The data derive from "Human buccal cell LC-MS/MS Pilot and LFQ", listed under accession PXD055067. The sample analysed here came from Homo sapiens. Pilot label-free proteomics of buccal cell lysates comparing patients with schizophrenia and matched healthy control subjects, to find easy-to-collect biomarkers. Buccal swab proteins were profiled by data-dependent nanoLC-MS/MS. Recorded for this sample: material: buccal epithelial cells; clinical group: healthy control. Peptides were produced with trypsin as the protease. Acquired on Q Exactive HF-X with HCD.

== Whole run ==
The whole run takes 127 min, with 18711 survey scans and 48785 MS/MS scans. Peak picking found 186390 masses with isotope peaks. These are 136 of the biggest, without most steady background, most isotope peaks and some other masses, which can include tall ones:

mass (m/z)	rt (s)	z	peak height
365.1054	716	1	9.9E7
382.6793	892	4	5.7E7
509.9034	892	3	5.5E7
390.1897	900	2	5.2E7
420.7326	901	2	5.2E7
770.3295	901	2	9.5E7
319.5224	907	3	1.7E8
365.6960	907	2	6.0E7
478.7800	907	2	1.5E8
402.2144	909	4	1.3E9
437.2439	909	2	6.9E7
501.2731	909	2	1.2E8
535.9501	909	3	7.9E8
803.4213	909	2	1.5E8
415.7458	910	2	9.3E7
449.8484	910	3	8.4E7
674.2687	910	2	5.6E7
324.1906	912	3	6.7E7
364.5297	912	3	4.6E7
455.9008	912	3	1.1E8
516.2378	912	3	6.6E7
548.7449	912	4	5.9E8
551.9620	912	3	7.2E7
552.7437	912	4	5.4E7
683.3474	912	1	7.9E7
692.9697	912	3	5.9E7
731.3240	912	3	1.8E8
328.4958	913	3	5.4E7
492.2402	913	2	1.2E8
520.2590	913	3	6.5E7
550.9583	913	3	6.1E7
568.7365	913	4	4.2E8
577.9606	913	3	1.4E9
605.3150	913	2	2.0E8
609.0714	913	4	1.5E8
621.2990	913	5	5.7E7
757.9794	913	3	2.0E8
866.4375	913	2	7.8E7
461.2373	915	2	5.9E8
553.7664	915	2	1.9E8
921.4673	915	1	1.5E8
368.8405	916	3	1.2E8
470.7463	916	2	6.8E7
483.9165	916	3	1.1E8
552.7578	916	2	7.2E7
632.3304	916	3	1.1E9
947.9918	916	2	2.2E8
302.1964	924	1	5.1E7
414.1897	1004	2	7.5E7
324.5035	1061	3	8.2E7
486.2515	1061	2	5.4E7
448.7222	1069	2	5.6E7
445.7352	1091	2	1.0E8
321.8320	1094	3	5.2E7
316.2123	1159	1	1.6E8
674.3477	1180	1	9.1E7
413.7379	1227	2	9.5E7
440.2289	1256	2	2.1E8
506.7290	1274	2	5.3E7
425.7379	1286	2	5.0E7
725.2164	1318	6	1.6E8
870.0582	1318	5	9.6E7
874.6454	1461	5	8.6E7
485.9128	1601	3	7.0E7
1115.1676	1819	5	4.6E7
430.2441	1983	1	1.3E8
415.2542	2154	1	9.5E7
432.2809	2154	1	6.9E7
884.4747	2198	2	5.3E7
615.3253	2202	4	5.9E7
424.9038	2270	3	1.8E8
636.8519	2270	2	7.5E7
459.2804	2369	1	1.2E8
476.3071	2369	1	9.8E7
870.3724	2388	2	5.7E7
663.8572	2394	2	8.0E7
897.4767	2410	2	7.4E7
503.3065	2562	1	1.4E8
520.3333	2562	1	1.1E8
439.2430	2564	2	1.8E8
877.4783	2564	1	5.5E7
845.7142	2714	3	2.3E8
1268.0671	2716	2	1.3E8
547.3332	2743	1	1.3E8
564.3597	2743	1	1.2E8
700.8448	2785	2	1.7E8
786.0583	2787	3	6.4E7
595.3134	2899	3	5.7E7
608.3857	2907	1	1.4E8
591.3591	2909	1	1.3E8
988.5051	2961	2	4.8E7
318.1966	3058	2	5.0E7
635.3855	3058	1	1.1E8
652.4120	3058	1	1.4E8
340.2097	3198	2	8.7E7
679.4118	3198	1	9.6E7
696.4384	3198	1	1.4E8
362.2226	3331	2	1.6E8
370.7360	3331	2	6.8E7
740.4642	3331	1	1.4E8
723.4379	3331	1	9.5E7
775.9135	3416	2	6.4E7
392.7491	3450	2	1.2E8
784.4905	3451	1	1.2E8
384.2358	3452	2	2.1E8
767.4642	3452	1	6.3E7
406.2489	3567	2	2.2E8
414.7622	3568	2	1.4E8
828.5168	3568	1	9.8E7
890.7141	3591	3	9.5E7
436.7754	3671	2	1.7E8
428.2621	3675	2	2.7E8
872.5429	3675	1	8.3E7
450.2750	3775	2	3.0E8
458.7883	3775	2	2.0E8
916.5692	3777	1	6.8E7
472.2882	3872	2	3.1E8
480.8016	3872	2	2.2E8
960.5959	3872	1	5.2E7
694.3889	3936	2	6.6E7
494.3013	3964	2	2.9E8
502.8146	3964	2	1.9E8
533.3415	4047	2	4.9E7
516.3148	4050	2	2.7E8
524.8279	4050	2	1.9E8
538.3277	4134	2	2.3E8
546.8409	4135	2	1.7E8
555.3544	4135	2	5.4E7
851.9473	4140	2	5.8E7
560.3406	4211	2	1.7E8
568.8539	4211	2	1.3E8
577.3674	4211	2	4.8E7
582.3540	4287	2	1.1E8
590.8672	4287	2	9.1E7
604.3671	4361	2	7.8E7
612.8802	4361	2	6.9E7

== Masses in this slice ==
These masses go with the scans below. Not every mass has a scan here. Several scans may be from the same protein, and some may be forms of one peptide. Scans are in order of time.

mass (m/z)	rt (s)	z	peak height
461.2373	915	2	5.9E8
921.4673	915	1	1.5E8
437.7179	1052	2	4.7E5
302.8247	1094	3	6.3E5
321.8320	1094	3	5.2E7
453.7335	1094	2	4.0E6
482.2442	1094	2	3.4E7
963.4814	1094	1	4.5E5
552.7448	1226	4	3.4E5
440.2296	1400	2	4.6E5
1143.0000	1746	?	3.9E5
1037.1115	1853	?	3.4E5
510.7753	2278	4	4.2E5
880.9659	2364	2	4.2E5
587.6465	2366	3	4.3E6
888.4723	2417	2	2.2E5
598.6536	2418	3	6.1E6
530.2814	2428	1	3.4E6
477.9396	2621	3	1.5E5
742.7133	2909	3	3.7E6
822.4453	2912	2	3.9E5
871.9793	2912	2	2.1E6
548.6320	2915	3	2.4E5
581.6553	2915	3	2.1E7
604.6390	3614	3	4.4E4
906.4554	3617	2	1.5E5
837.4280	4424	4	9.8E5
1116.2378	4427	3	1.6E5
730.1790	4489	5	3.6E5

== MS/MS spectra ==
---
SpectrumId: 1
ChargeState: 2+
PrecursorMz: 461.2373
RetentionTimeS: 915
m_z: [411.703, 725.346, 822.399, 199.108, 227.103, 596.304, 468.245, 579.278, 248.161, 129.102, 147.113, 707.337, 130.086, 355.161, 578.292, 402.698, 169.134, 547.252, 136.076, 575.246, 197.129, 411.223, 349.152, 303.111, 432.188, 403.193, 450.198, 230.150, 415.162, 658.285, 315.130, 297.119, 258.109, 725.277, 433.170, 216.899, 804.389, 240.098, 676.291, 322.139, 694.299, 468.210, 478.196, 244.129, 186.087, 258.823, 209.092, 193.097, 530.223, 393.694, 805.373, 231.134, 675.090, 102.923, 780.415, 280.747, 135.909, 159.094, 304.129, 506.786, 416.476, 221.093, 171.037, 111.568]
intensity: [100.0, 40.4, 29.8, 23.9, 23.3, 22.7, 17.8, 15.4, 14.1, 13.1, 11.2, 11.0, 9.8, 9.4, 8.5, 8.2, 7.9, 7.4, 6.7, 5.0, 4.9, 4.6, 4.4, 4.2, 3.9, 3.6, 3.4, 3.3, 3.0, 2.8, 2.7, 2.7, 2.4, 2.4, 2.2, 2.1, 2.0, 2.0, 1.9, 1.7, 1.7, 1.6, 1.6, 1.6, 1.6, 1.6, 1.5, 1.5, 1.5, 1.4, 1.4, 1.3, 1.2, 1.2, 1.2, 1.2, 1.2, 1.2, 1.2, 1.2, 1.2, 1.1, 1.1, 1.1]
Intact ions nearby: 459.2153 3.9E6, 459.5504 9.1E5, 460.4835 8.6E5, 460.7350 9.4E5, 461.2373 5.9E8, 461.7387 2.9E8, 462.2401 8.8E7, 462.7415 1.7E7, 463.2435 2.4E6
Assigned peaks: 147.113 -> y1 +K, 248.161 -> y2 +T, 411.223 -> y3 +Y, 468.245 -> y4 +G, 596.304 -> y5 +Q, 725.346 -> y6 +E, 822.399 -> y7 +P, 411.703 -> y7++, 197.129 -> b2 +VP, 129.102 -> y1-H2O, 130.086 -> y1-NH3, 230.150 -> y2-H2O, 231.134 -> y2-NH3, 578.292 -> y5-H2O, 579.278 -> y5-NH3, 707.337 -> y6-H2O, 804.389 -> y7-H2O, 805.373 -> y7-NH3, 402.698 -> y7-H2O++, 403.193 -> y7-NH3++, 169.134 -> a2, 186.087 -> int QG, 193.097 -> int GY-CO, 199.108 -> int PE-CO, 209.092 -> int PE-H2O, 221.093 -> int GY, 227.103 -> int PE, 240.098 -> int EQ-H2O, 258.109 -> int EQ, 297.119 -> int EQG-H2O, 304.129 -> int GYT-H2O, 315.130 -> int EQG, 322.139 -> int GYT, 349.152 -> int QGY, 355.161 -> int PEQ, 450.198 -> int QGYT, 478.196 -> int EQGY, 575.246 -> int PEQGY, 676.291 -> int PEQGYT, 136.076 -> immonium Y
Leading candidate: VPEQGYTK, 99%
From: Small proline-rich protein 3 (SPRR3, Q9UBC9)

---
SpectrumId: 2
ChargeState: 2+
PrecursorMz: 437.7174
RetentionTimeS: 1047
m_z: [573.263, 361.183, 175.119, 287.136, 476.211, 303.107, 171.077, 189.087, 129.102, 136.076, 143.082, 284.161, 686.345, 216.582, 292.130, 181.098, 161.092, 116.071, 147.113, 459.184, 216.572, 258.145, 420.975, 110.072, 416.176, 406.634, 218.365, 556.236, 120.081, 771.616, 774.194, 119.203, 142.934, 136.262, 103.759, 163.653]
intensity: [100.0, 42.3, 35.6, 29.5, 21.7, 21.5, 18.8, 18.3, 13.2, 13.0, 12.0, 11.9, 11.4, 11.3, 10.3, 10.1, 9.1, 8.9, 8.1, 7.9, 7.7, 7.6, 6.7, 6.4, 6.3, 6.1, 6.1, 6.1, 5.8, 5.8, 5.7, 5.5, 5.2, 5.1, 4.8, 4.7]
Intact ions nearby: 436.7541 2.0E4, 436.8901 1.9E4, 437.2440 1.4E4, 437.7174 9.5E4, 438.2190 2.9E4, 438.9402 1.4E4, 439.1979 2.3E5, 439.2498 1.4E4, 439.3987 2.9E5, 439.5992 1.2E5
Assigned peaks: 175.119 -> y1 +R, 361.183 -> y3 +AD, 476.211 -> y4 +D, 573.263 -> y5 +P, 287.136 -> y5++, 686.345 -> y6 +L, 189.087 -> b2 +ST, 459.184 -> y4-NH3, 556.236 -> y5-NH3, 171.077 -> b2-H2O, 284.161 -> b3-H2O, 161.092 -> a2
Leading candidate: STLPDADR, 99%
From: Alpha-actinin-4 (ACTN4, O43707)

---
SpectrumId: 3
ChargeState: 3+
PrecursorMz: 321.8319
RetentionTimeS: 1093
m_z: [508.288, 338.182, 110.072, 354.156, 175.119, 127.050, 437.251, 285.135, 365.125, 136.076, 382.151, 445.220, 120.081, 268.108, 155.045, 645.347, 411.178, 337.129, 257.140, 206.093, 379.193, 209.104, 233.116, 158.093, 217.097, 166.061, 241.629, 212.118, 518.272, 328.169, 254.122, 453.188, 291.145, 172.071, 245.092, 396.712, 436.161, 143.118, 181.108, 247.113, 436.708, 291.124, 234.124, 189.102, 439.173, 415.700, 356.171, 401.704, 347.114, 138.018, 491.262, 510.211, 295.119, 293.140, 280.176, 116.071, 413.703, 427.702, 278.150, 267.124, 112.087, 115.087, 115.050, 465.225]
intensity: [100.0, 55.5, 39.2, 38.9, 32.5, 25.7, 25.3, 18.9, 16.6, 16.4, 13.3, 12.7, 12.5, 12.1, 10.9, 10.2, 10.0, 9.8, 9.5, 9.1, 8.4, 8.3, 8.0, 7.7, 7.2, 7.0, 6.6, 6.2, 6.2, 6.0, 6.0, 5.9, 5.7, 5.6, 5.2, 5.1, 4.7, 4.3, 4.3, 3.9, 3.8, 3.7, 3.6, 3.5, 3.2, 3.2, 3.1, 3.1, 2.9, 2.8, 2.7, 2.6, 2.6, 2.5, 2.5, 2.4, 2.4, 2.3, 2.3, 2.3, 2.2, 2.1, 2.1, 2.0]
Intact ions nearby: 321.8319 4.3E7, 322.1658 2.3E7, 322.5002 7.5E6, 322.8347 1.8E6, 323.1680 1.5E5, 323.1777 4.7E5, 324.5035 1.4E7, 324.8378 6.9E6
Assigned peaks: 175.119 -> y1 +R, 338.182 -> y2 +Y, 437.251 -> y3 +V, 508.288 -> y4 +A, 645.347 -> y5 +H, 396.712 -> y6++ +F, 172.071 -> b2 +GN, 158.093 -> y1-NH3, 491.262 -> y4-NH3, 445.220 -> y7-NH3++, 155.045 -> b2-NH3, 439.173 -> b4-NH3, 510.211 -> b5-NH3, 291.145 -> a3, 181.108 -> int HA-CO, 209.104 -> int HA, 257.140 -> int FH-CO, 285.135 -> int FH, 356.171 -> int FHA, 110.072 -> immonium H, 112.087 -> immonium R-NH3, 120.081 -> immonium F, 136.076 -> immonium Y
Leading candidate: GNFHAVYR, 99%
From: Protein S100-A8 (S100A8, P05109)

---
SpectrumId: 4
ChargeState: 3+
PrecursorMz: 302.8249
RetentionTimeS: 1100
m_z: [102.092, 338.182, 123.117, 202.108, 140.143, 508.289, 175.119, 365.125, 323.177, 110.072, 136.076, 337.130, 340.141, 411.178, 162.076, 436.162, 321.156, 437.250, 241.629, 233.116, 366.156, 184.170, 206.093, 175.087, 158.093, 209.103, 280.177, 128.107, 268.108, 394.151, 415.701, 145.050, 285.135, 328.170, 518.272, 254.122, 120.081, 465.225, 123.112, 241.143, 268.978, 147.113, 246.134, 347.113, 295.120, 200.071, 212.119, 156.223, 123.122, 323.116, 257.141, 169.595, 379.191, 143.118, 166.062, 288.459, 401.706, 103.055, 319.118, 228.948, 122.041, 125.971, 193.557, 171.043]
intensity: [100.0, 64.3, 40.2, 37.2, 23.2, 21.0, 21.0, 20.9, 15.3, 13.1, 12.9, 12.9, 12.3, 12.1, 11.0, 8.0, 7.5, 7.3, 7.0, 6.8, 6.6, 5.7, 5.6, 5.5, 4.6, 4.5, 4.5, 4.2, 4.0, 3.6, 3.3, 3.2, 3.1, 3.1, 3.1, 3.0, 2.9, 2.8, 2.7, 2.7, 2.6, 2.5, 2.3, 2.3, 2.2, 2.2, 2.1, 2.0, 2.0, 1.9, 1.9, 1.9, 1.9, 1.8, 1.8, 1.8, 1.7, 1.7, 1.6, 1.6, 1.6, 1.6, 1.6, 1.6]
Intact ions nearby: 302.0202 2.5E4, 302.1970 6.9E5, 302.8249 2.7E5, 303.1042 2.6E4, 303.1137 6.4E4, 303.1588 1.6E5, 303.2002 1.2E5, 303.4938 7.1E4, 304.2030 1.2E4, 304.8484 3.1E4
Relative to scan 3, the neutral mass is about 57.02 Da lighter. The two peak together, so the shorter may have broken off the longer in the ion source. The peaks in common include scan 3's y1, y2, y3 and y4.
Assigned peaks: 175.119 -> y1 +R, 338.182 -> y2 +Y, 169.595 -> y2++, 437.250 -> y3 +V, 508.289 -> y4 +A, 323.177 -> y5++ +H, 158.093 -> y1-NH3, 321.156 -> y2-NH3, 246.134 -> y4-NH3++, 110.072 -> immonium H, 120.081 -> immonium F, 136.076 -> immonium Y
Leading candidate: NFHAVYR, 99%
From: Protein S100-A8 (S100A8, P05109)

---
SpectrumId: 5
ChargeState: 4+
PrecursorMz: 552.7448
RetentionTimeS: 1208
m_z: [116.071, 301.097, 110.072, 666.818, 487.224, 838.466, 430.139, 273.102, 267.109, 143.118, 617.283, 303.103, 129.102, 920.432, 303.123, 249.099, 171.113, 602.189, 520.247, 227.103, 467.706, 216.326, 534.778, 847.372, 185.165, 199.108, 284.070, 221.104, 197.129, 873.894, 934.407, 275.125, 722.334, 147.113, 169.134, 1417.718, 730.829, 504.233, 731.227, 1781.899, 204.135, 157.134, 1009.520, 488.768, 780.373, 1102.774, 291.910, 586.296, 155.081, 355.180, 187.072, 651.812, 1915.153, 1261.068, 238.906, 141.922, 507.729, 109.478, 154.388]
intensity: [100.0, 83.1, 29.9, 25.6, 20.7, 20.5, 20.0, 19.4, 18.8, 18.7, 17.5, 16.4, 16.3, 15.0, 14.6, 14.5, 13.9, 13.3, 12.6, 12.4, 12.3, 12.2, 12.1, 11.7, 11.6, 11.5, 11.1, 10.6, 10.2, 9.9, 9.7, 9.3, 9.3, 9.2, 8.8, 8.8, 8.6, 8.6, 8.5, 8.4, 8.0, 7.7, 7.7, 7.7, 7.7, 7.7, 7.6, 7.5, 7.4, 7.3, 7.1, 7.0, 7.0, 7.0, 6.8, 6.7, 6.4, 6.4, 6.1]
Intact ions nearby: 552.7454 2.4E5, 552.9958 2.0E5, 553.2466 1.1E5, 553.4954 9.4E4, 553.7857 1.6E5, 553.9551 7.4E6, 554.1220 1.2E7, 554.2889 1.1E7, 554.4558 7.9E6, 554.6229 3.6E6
Assigned peaks: 116.071 -> y1 +P, 301.097 -> b2 +M[Dioxidation]H, 430.139 -> b3 +E, 602.189 -> b5 +GD, 731.227 -> b6 +E, 199.108 -> y2-H2O, 273.102 -> a2, 110.072 -> immonium H
Leading candidate: M[Dioxidation]HEGDEGPGHHHKPGLGEGTP, 35%
From: Protein S100-A9 (S100A9, P06702), if the peptide is right

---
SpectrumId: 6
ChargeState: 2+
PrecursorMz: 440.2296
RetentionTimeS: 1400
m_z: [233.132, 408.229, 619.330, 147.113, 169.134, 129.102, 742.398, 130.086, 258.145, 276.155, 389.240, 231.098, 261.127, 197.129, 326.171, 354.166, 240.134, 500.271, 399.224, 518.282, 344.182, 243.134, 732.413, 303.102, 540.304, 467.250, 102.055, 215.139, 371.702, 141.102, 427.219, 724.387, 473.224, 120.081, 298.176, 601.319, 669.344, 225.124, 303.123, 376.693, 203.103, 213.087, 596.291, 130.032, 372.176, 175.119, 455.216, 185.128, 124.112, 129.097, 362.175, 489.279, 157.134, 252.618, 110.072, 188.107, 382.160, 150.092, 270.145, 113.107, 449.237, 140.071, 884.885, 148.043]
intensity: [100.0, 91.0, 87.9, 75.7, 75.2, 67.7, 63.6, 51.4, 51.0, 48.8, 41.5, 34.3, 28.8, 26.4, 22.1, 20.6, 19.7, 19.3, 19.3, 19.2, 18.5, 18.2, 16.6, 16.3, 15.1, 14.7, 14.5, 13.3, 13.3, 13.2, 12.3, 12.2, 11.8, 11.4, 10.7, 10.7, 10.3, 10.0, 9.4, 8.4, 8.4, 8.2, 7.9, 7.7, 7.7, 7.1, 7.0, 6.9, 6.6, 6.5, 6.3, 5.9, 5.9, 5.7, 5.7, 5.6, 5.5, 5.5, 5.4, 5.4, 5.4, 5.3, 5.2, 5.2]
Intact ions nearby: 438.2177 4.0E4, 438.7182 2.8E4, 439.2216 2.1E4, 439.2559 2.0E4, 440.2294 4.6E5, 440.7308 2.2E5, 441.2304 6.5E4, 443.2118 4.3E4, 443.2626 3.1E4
Assigned peaks: 147.113 -> y1 +K, 276.155 -> y2 +E, 389.240 -> y3 +L, 518.282 -> y4 +E, 619.330 -> y5 +T, 732.413 -> y6 +L, 261.127 -> b2 +M[Oxidation]L, 362.175 -> b3 +T, 129.102 -> y1-H2O, 130.086 -> y1-NH3, 258.145 -> y2-H2O, 500.271 -> y4-H2O, 601.319 -> y5-H2O, 197.129 -> b2-CH4SO, 298.176 -> b3-CH4SO, 427.219 -> b4-CH4SO, 540.304 -> b5-CH4SO, 669.344 -> b6-CH4SO, 233.132 -> a2, 408.229 -> precursor-CH4SO++, 203.103 -> int TE-CO, 213.087 -> int TE-H2O, 215.139 -> int LT, 225.124 -> int EL-H2O, 231.098 -> int TE, 243.134 -> int EL, 326.171 -> int LTE-H2O, 344.182 -> int LTE, 354.166 -> int ELE-H2O, 372.176 -> int ELE, 473.224 -> int TELE, 102.055 -> immonium E
Leading candidate: M[Oxidation]LTELEK, 99%
From: Protein S100-A8 (S100A8, P05109)

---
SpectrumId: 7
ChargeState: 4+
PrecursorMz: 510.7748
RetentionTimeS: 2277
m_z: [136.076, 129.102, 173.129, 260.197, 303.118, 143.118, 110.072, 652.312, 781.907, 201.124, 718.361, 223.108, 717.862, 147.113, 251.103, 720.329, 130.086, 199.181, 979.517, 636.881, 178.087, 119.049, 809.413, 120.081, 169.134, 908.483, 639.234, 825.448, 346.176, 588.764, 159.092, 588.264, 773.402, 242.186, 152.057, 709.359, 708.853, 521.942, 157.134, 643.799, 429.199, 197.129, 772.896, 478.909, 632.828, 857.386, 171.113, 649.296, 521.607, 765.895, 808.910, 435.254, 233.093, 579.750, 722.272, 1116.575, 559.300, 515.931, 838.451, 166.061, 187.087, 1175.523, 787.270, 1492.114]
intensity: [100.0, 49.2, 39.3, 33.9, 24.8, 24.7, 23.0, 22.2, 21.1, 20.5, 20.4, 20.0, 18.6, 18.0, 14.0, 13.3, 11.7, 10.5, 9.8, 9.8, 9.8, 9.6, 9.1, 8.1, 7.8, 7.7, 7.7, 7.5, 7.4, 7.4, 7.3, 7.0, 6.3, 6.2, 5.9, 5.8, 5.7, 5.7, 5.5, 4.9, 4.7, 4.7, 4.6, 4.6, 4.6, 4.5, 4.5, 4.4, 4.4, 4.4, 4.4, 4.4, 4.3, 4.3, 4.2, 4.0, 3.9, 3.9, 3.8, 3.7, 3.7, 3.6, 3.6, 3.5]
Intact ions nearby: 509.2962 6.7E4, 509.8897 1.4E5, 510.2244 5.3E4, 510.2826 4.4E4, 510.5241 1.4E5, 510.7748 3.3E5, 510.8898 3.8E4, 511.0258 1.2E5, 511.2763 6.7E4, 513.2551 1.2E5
Assigned peaks: 147.113 -> y1 +K, 260.197 -> y2 +L, 809.413 -> y6, 908.483 -> y7 +V, 979.517 -> y8 +A, 1116.575 -> y9 +H, 717.862 -> y12++ +GNF, 478.909 -> y12+++, 781.907 -> y13++ +K, 521.607 -> y13+++, 838.451 -> y14++ +I, 559.300 -> y14+++, 251.103 -> b2 +YS, 129.102 -> y1-H2O, 130.086 -> y1-NH3, 242.186 -> y2-H2O, 708.853 -> y12-H2O++, 772.896 -> y13-H2O++, 233.093 -> b2-H2O, 346.176 -> b3-H2O, 223.108 -> a2, 143.118 -> int AV-CO, 171.113 -> int AV, 173.129 -> int SL-CO, 201.124 -> int SL, 110.072 -> immonium H, 120.081 -> immonium F, 136.076 -> immonium Y, 521.942 -> y13+++ isotope, 709.359 -> y12-H2O++ isotope, 718.361 -> y12++ isotope, 773.402 -> y13-H2O++ isotope
Leading candidate: YSLIKGNFHAVYRDDLK picked at isotope +1, 99%
From: Protein S100-A8 (S100A8, P05109)

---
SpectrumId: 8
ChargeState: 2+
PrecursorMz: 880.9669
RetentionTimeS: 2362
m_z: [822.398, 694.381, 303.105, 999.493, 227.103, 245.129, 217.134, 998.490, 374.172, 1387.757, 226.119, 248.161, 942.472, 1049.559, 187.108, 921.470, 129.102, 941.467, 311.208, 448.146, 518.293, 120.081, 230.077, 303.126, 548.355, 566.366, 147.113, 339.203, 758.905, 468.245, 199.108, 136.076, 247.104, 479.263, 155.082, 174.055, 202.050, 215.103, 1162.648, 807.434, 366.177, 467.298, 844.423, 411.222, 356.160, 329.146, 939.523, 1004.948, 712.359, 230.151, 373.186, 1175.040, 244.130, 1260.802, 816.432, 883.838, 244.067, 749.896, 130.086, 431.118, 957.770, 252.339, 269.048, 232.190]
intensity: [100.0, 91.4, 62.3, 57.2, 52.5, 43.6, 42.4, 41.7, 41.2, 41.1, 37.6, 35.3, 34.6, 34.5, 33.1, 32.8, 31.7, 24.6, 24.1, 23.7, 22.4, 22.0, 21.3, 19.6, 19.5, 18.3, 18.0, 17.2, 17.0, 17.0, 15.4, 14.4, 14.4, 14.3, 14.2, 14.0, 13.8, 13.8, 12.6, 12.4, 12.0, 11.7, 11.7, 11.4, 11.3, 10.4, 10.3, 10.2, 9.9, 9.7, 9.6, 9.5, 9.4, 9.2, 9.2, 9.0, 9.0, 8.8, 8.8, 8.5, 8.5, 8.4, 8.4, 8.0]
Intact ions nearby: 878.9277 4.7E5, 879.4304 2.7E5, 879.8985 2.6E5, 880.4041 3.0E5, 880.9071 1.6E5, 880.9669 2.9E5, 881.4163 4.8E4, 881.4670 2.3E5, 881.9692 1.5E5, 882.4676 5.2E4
Compared with scan 1, the neutral mass is about 839.46 Da heavier. The peaks in common include that scan's y1, y2, y3, y4 and y7.
Assigned peaks: 147.113 -> y1 +K, 248.161 -> y2 +T, 411.222 -> y3 +Y, 468.245 -> y4 +G, 822.398 -> y7 +PEQ, 921.470 -> y8 +V, 1049.559 -> y9 +K, 1162.648 -> y10 +I, 1387.757 -> y13 +PGA, 694.381 -> y13++, 758.905 -> y14++ +E, 807.434 -> y15++ +P, 245.129 -> b2 +FP, 374.172 -> b3 +E, 712.359 -> b7, 939.523 -> b9 +KV, 129.102 -> y1-H2O, 130.086 -> y1-NH3, 230.151 -> y2-H2O, 749.896 -> y14-H2O++, 356.160 -> b3-H2O, 217.134 -> a2, 155.082 -> int PG, 199.108 -> int PE-CO, 226.119 -> int PGA, 227.103 -> int PE, 339.203 -> int PGAI, 467.298 -> int PGAIK, 566.366 -> int PGAIKV, 120.081 -> immonium F, 136.076 -> immonium Y
Leading candidate: FPEPGAIKVPEQGYTK, 99%
From: Small proline-rich protein 3 (SPRR3, Q9UBC9)

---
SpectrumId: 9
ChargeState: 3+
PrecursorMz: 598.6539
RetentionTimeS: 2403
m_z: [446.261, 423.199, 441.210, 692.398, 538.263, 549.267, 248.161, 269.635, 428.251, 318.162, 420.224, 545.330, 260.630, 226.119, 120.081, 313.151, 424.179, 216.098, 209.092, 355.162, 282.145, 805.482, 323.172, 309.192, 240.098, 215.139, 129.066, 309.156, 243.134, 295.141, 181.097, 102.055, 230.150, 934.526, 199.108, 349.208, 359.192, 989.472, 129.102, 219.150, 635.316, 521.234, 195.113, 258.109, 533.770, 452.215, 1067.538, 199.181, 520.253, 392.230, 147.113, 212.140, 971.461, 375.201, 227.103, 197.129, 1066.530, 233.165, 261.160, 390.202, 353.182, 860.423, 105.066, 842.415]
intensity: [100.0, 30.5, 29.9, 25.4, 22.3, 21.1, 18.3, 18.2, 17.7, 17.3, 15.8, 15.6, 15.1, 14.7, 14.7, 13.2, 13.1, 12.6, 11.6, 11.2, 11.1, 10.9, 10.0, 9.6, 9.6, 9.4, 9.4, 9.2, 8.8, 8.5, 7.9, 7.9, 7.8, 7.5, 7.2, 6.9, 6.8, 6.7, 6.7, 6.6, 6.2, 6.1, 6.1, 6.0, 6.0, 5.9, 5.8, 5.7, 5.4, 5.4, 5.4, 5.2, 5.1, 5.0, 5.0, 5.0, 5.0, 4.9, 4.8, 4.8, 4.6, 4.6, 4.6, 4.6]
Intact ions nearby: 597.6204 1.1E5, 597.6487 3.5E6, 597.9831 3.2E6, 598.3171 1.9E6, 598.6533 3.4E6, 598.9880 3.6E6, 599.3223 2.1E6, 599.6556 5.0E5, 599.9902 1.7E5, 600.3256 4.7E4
Assigned peaks: 147.113 -> y1 +K, 248.161 -> y2 +T, 349.208 -> y3 +T, 446.261 -> y4 +P, 545.330 -> y5 +V, 692.398 -> y6 +F, 805.482 -> y7 +I, 934.526 -> y8 +E, 226.119 -> b2 +QP, 313.151 -> b3 +S, 441.210 -> b4 +Q, 538.263 -> b5 +P, 635.316 -> b6 +P, 860.423 -> b8 +PQ, 989.472 -> b9 +E, 129.102 -> y1-H2O, 230.150 -> y2-H2O, 428.251 -> y4-H2O, 209.092 -> b2-NH3, 295.141 -> b3-H2O, 423.199 -> b4-H2O, 424.179 -> b4-NH3, 520.253 -> b5-H2O, 521.234 -> b5-NH3, 842.415 -> b8-H2O, 971.461 -> b9-H2O, 181.097 -> int PT-H2O, 195.113 -> int PP, 197.129 -> int VP, 199.108 -> int PT, 215.139 -> int EI-CO, 216.098 -> int SQ, 233.165 -> int IF-CO, 240.098 -> int QE-H2O, 243.134 -> int EI, 258.109 -> int QE, 261.160 -> int IF, 323.172 -> int QPP, 355.162 -> int PQE, 390.202 -> int EIF, 420.224 -> int QPPP, 452.215 -> int PPQE, 549.267 -> int PPPQE, 102.055 -> immonium E, 120.081 -> immonium F
Leading candidate: QPSQPPPQEIFVPTTK, 99%
From: Small proline-rich protein 3 (SPRR3, Q9UBC9)

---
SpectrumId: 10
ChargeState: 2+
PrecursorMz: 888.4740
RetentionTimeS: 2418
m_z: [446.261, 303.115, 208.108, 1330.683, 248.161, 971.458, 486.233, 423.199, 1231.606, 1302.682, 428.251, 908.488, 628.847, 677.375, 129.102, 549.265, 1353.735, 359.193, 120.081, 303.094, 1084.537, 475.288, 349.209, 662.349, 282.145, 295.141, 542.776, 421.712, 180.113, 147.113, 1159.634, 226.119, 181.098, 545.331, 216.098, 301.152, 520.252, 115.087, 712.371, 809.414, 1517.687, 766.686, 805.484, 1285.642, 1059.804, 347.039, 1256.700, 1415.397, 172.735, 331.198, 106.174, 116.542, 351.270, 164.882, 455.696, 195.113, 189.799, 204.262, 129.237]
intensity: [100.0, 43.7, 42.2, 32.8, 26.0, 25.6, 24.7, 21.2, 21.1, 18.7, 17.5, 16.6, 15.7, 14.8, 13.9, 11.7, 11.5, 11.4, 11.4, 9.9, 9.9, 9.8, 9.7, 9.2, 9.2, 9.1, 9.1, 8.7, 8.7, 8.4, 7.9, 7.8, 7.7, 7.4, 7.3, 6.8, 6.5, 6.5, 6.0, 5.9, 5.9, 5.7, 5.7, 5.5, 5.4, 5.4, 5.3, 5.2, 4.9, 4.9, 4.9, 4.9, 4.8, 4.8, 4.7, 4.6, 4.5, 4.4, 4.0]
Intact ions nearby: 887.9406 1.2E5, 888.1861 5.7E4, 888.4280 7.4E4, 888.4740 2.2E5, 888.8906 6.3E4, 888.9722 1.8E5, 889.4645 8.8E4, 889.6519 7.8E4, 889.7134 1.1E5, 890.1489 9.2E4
Compared with scan 9, this peptide measures about 18.01 Da lighter. The peaks in common include scan 9's b2, y1, y2, y3, y4, y5 and y7. Shifted by that mass: scan 9's b3 to 295.141, b4 to 423.199, b5 to 520.252, b9 to 971.458.
Assigned peaks: 147.113 -> y1 +K, 248.161 -> y2 +T, 349.209 -> y3 +T, 446.261 -> y4 +P, 545.331 -> y5 +V, 805.484 -> y7 +IF, 1159.634 -> y10 +PQE, 1256.700 -> y11 +P, 628.847 -> y11++, 1353.735 -> y12 +P, 677.375 -> y12++, 226.119 -> b2 +QP, 295.141 -> b3 +S[Dehydrated], 423.199 -> b4 +Q, 520.252 -> b5 +P, 971.458 -> b9, 1084.537 -> b10 +I, 1231.606 -> b11 +F, 1330.683 -> b12 +V, 129.102 -> y1-H2O, 331.198 -> y3-H2O, 428.251 -> y4-H2O, 208.108 -> b2-H2O, 1302.682 -> a12, 195.113 -> int PP, 549.265 -> int PPPQE, 662.349 -> int PPPQEI, 712.371 -> int PPQEIF, 120.081 -> immonium F
Leading candidate: QPS[Dehydrated]QPPPQEIFVPTTK, 85%
From: Small proline-rich protein 3 (SPRR3, Q9UBC9)

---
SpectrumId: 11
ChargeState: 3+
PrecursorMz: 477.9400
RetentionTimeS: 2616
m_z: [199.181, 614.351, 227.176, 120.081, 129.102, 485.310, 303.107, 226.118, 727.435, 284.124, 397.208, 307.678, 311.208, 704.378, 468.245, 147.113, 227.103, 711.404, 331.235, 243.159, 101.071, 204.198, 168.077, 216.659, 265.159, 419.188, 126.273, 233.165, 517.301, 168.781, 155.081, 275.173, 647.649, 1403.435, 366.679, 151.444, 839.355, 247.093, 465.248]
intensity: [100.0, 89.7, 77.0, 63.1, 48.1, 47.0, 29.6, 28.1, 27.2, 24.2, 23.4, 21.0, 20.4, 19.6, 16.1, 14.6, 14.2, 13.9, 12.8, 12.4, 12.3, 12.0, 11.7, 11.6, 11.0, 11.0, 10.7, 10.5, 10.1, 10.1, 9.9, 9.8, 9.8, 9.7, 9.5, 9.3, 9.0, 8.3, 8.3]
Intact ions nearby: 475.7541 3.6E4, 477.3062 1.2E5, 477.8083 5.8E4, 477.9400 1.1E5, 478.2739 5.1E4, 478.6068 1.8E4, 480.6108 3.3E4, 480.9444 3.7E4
Assigned peaks: 147.113 -> y1 +K, 331.235 -> y3 +AI, 485.310 -> y5 +PG, 243.159 -> y5++, 614.351 -> y6 +E, 307.678 -> y6++, 711.404 -> y7 +P, 129.102 -> y1-H2O, 168.077 -> b2-H2O, 704.378 -> b6-NH3, 465.248 -> b8-H2O++, 101.071 -> a1, 226.118 -> int PGA, 284.124 -> int EPG, 120.081 -> immonium F
Leading candidate: QGFIKFPEPGAIK, 90%
From: Small proline-rich protein 3 (SPRR3, Q9UBC9)

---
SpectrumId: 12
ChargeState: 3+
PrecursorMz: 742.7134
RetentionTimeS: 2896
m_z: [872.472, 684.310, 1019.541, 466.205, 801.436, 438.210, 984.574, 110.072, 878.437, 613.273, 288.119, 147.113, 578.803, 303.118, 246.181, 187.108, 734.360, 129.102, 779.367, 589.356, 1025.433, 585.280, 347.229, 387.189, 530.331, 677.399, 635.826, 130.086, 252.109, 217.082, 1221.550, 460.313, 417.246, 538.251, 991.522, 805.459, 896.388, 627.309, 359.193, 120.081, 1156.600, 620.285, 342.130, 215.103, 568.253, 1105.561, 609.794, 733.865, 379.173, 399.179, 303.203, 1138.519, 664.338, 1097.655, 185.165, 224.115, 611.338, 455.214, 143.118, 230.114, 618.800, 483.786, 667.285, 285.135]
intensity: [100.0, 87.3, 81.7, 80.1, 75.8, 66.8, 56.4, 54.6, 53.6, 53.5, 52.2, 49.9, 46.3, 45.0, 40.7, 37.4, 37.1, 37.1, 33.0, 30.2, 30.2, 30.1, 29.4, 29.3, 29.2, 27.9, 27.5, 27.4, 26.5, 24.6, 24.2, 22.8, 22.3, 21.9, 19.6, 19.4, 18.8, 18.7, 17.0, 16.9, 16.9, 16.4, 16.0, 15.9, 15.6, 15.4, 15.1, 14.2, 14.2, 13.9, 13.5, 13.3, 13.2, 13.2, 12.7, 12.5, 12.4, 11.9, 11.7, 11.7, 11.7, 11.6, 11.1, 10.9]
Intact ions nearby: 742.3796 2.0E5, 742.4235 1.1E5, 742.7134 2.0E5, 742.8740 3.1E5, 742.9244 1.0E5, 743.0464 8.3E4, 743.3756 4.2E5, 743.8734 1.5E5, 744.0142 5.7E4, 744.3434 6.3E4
Assigned peaks: -
Leading candidate: none found

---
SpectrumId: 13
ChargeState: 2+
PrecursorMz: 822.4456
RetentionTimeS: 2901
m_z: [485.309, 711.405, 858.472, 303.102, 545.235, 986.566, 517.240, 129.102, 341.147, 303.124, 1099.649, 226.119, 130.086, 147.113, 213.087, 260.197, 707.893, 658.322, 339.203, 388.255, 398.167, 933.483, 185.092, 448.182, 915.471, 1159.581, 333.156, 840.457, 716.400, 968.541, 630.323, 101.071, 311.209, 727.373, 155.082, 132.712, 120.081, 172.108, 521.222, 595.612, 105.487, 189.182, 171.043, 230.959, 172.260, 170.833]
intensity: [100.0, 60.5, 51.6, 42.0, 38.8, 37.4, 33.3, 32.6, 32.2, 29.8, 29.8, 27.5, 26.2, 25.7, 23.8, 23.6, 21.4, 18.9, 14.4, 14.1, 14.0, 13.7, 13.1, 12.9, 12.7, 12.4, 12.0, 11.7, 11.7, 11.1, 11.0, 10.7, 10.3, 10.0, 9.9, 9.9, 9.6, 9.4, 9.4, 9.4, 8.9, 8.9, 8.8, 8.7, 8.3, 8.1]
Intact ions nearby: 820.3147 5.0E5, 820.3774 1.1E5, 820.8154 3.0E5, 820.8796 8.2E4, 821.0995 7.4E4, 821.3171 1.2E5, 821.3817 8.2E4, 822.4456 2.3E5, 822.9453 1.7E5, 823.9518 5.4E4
Relative to scan 11, this peptide measures about 212.08 Da heavier. The peaks in common include that scan's y1, y5 and y7.
Assigned peaks: 147.113 -> y1 +K, 260.197 -> y2 +I, 388.255 -> y4 +GA, 485.309 -> y5 +P, 711.405 -> y7 +PE, 858.472 -> y8 +F, 986.566 -> y9 +K, 1099.649 -> y10 +I, 716.400 -> y13++ +QGF, 213.087 -> b2 +PD, 341.147 -> b3 +Q, 398.167 -> b4 +G, 545.235 -> b5 +F, 658.322 -> b6 +I, 933.483 -> b8 +KF, 1159.581 -> b10 +PE, 129.102 -> y1-H2O, 130.086 -> y1-NH3, 840.457 -> y8-H2O, 707.893 -> y13-NH3++, 915.471 -> b8-H2O, 185.092 -> a2, 517.240 -> a5, 630.323 -> a6, 155.082 -> int PG, 226.119 -> int PGA, 333.156 -> int QGF, 339.203 -> int PGAI, 448.182 -> int DQGF, 101.071 -> immonium Q, 120.081 -> immonium F
Leading candidate: PDQGFIKFPEPGAIK, 99%
From: Small proline-rich protein 3 (SPRR3, Q9UBC9)

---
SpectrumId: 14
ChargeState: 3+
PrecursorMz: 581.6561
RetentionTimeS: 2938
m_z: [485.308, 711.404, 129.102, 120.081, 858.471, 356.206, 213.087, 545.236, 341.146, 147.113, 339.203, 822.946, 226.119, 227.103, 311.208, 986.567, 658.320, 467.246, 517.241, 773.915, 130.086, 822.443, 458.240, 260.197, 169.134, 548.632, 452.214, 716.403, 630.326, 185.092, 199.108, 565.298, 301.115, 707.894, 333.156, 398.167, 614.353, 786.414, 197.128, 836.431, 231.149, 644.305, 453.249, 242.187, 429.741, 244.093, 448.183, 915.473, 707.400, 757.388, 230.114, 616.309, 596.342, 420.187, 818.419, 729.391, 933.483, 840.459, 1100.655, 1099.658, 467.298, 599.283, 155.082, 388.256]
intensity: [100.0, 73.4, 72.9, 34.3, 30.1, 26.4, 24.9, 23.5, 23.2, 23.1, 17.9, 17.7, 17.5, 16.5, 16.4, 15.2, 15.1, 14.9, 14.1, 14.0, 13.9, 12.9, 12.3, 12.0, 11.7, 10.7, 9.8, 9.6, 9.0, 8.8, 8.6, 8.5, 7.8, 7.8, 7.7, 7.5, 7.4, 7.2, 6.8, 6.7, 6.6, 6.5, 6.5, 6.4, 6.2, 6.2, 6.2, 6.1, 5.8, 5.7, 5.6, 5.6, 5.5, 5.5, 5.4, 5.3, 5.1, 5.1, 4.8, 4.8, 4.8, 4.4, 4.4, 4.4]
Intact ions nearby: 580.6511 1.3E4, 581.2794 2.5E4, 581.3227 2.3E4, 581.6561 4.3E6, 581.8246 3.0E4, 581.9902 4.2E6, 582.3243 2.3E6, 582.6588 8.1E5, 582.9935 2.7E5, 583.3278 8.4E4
Compared with scan 13, the neutral mass is about 99.07 Da heavier. Shared peaks include scan 13's y2, y4, y5, y7, y8, y9, y10 and y13++. Moved by the same mass: scan 13's b5 to 644.305 (b6 here), b6 to 757.388 (b7 here).
Assigned peaks: 147.113 -> y1 +K, 260.197 -> y2 +I, 388.256 -> y4 +GA, 485.308 -> y5 +P, 614.353 -> y6 +E, 711.404 -> y7 +P, 356.206 -> y7++, 858.471 -> y8 +F, 429.741 -> y8++, 986.567 -> y9 +K, 1099.658 -> y10 +I, 716.403 -> y13++ +QGF, 773.915 -> y14++ +D, 822.443 -> y15++ +P, 548.632 -> y15+++, 197.128 -> b2 +VP, 644.305 -> b6, 757.388 -> b7 +I, 129.102 -> y1-H2O, 130.086 -> y1-NH3, 242.187 -> y2-H2O, 596.342 -> y6-H2O, 840.459 -> y8-H2O, 707.400 -> y13-H2O++, 707.894 -> y13-NH3++, 169.134 -> a2, 616.309 -> a6, 729.391 -> a7, 155.082 -> int PG, 185.092 -> int PD-CO, 199.108 -> int PE-CO, 213.087 -> int PD, 226.119 -> int PGA, 227.103 -> int PE, 244.093 -> int DQ, 301.115 -> int DQG, 333.156 -> int QGF, 339.203 -> int PGAI, 341.146 -> int PDQ, 398.167 -> int PDQG, 448.183 -> int DQGF, 452.214 -> int PEPGA, 545.236 -> int PDQGF, 565.298 -> int PEPGAI, 658.320 -> int PDQGFI, 120.081 -> immonium F, 822.946 -> y15++ isotope, 1100.655 -> y10 isotope
Leading candidate: VPDQGFIKFPEPGAIK, 99%
From: Small proline-rich protein 3 (SPRR3, Q9UBC9)

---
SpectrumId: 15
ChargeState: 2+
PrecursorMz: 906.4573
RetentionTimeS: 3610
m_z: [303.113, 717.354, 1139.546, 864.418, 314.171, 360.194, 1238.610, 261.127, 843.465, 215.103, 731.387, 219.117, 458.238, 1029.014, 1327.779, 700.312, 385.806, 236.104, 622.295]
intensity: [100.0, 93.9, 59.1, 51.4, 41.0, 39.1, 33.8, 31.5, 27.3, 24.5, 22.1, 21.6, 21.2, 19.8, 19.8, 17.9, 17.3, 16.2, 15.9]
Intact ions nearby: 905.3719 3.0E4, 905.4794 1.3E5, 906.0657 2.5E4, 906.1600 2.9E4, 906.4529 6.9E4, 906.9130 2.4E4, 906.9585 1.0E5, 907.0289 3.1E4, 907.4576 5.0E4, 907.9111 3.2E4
Assigned peaks: 717.354 -> y6, 864.418 -> y7 +F, 1139.546 -> y9 +FQ, 1238.610 -> y10 +V, 215.103 -> b2 +VD, 314.171 -> b3 +V, 261.127 -> int IM[Oxidation], 360.194 -> int VIM[Oxidation]
Leading candidate: VDVIM[Oxidation]VFQFPSTEQR, 90%
From: Transmembrane protease serine 11A (TMPRSS11A, Q6ZMR5)

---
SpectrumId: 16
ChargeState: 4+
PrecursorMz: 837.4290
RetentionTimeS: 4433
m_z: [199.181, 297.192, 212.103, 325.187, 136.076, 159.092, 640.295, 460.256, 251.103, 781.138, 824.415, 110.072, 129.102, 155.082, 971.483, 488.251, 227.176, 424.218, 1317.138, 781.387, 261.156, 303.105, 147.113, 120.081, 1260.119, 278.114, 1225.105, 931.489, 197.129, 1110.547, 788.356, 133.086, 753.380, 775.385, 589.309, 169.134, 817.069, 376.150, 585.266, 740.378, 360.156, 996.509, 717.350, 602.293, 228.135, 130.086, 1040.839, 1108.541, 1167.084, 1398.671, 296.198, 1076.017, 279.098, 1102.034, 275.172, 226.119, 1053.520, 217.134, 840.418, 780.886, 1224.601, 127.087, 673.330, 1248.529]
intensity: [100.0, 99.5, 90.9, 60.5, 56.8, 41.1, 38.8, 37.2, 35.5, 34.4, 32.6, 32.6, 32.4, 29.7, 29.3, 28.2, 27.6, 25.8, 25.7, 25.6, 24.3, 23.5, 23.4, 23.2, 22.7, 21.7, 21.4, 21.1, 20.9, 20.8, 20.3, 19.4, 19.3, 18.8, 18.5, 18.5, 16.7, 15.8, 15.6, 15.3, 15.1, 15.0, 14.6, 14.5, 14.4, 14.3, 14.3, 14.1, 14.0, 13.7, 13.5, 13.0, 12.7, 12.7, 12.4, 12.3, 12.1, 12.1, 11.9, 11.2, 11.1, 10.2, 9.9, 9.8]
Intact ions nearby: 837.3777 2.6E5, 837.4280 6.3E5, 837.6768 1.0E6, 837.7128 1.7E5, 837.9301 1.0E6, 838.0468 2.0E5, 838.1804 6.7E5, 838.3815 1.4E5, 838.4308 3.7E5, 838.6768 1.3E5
Assigned peaks: 147.113 -> y1 +K, 261.156 -> y2 +N, 424.218 -> y3 +Y, 640.295 -> y5 +SE, 753.380 -> y6 +I, 824.415 -> y7 +A, 971.483 -> y8 +F, 1108.541 -> y9 +H, 931.489 -> y15++, 1053.520 -> y17++ +DE, 1110.547 -> y18++ +N, 1167.084 -> y19++ +L, 1224.601 -> y20++ +D, 1260.119 -> y21++ +A, 840.418 -> y21+++, 1317.138 -> y22++ +N, 1398.671 -> y23++ +Y, 1040.839 -> y27+++, 780.886 -> y27++++, 227.176 -> b2 +II, 129.102 -> y1-H2O, 130.086 -> y1-NH3, 1102.034 -> y18-NH3++, 996.509 -> b10-H2O, 199.181 -> a2, 127.087 -> int PG-CO, 155.082 -> int PG, 212.103 -> int PGG, 228.135 -> int LN, 278.114 -> int YN, 325.187 -> int IPGG, 488.251 -> int PGGIY, 602.293 -> int PGGIYN, 110.072 -> immonium H, 120.081 -> immonium F, 136.076 -> immonium Y, 159.092 -> immonium W, 781.138 -> y27++++ isotope, 781.387 -> y27++++ 2nd isotope, 1225.105 -> y20++ isotope
Leading candidate: IIPGGIYNADLNDEWVQRALHFAISEYNK, 99%
From: Cystatin-SN (CST1, P01037)

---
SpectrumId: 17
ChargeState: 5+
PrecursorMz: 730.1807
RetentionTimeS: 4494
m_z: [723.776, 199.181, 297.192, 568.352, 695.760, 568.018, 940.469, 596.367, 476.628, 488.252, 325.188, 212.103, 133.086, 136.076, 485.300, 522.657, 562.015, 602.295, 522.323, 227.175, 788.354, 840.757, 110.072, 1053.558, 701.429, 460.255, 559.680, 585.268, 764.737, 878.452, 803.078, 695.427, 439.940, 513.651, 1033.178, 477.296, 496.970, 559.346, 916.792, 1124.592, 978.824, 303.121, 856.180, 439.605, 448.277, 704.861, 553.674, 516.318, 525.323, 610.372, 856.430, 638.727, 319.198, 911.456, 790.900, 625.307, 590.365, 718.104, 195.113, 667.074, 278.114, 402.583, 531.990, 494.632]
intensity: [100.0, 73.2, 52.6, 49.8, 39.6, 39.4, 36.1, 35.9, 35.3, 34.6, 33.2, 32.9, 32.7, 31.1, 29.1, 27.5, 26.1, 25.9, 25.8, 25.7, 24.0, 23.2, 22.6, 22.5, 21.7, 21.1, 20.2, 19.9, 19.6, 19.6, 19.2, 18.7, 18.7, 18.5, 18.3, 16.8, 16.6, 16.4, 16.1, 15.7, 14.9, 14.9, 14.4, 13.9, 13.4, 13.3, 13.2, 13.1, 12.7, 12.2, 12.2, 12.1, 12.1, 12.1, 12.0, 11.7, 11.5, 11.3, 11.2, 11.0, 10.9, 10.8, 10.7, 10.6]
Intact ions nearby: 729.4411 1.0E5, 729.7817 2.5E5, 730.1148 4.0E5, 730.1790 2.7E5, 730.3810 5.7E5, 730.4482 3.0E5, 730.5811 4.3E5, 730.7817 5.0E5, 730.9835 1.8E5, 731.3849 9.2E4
Against scan 16, this peptide measures about 300.18 Da heavier. Shared peaks include that scan's b2. Moved by the same mass: that scan's y5 to 940.469 (y8 here), y6 to 1053.558 (y9 here), y7 to 1124.592 (y10 here).
Assigned peaks: 319.198 -> y3 +ATK, 940.469 -> y8, 1053.558 -> y9 +I, 1124.592 -> y10 +A, 704.861 -> y12++ +HF, 840.757 -> y21+++, 878.452 -> y22+++ +L, 916.792 -> y23+++ +D, 227.175 -> b2 +II, 199.181 -> a2, 212.103 -> int PGG, 325.188 -> int IPGG, 488.252 -> int PGGIY, 602.295 -> int PGGIYN, 110.072 -> immonium H, 136.076 -> immonium Y
Leading candidate: IIPGGIYNADLNDEWVQRALHFAISEYNKATK, 90%
From: Cystatin-SN (CST1, P01037)

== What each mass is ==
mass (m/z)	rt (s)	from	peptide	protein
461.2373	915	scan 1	VPEQGYTK	SPRR3
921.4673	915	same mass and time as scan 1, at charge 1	VPEQGYTK	SPRR3
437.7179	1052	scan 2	STLPDADR	ACTN4
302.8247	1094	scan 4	NFHAVYR	S100A8
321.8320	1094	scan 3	GNFHAVYR	S100A8
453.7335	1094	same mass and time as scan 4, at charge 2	NFHAVYR	S100A8
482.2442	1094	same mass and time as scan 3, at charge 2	GNFHAVYR	S100A8
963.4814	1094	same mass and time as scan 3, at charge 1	GNFHAVYR	S100A8
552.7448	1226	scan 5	M[Dioxidation]HEGDEGPGHHHKPGLGEGTP (only a guess)	S100A9, if the peptide is right
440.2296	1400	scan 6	M[Oxidation]LTELEK	S100A8
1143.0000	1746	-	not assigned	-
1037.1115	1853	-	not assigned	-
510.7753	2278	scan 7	YSLIKGNFHAVYRDDLK picked at isotope +1	S100A8
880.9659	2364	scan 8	FPEPGAIKVPEQGYTK	SPRR3
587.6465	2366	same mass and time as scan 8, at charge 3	FPEPGAIKVPEQGYTK	SPRR3
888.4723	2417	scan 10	QPS[Dehydrated]QPPPQEIFVPTTK	SPRR3
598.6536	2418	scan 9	QPSQPPPQEIFVPTTK	SPRR3
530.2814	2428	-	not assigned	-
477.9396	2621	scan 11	QGFIKFPEPGAIK	SPRR3
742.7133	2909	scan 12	not assigned	-
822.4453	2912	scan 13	PDQGFIKFPEPGAIK	SPRR3
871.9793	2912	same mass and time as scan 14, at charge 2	VPDQGFIKFPEPGAIK	SPRR3
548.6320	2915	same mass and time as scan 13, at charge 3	PDQGFIKFPEPGAIK	SPRR3
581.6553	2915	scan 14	VPDQGFIKFPEPGAIK	SPRR3
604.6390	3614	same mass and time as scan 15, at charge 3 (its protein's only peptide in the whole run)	VDVIM[Oxidation]VFQFPSTEQR	TMPRSS11A (rests on one peptide)
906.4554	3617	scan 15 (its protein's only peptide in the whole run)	VDVIM[Oxidation]VFQFPSTEQR	TMPRSS11A (rests on one peptide)
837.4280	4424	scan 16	IIPGGIYNADLNDEWVQRALHFAISEYNK	CST1
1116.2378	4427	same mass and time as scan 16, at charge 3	IIPGGIYNADLNDEWVQRALHFAISEYNK	CST1
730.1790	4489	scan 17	IIPGGIYNADLNDEWVQRALHFAISEYNKATK	CST1

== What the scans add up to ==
- Scans 1, 8, 9, 10, 11, 13 and 14: 6 peptides of Small proline-rich protein 3 (SPRR3, Q9UBC9). These scans cover residues 23-38 and 117-140 of its 169 residues.
- Scans 3, 4, 6 and 7: 4 peptides of Protein S100-A8 (S100A8, P05109). These scans cover residues 1-7 and 19-35 of its 93 residues.
- Scans 16 and 17: 2 peptides of Cystatin-SN (CST1, P01037). These scans cover residues 29-60 of its 141 residues.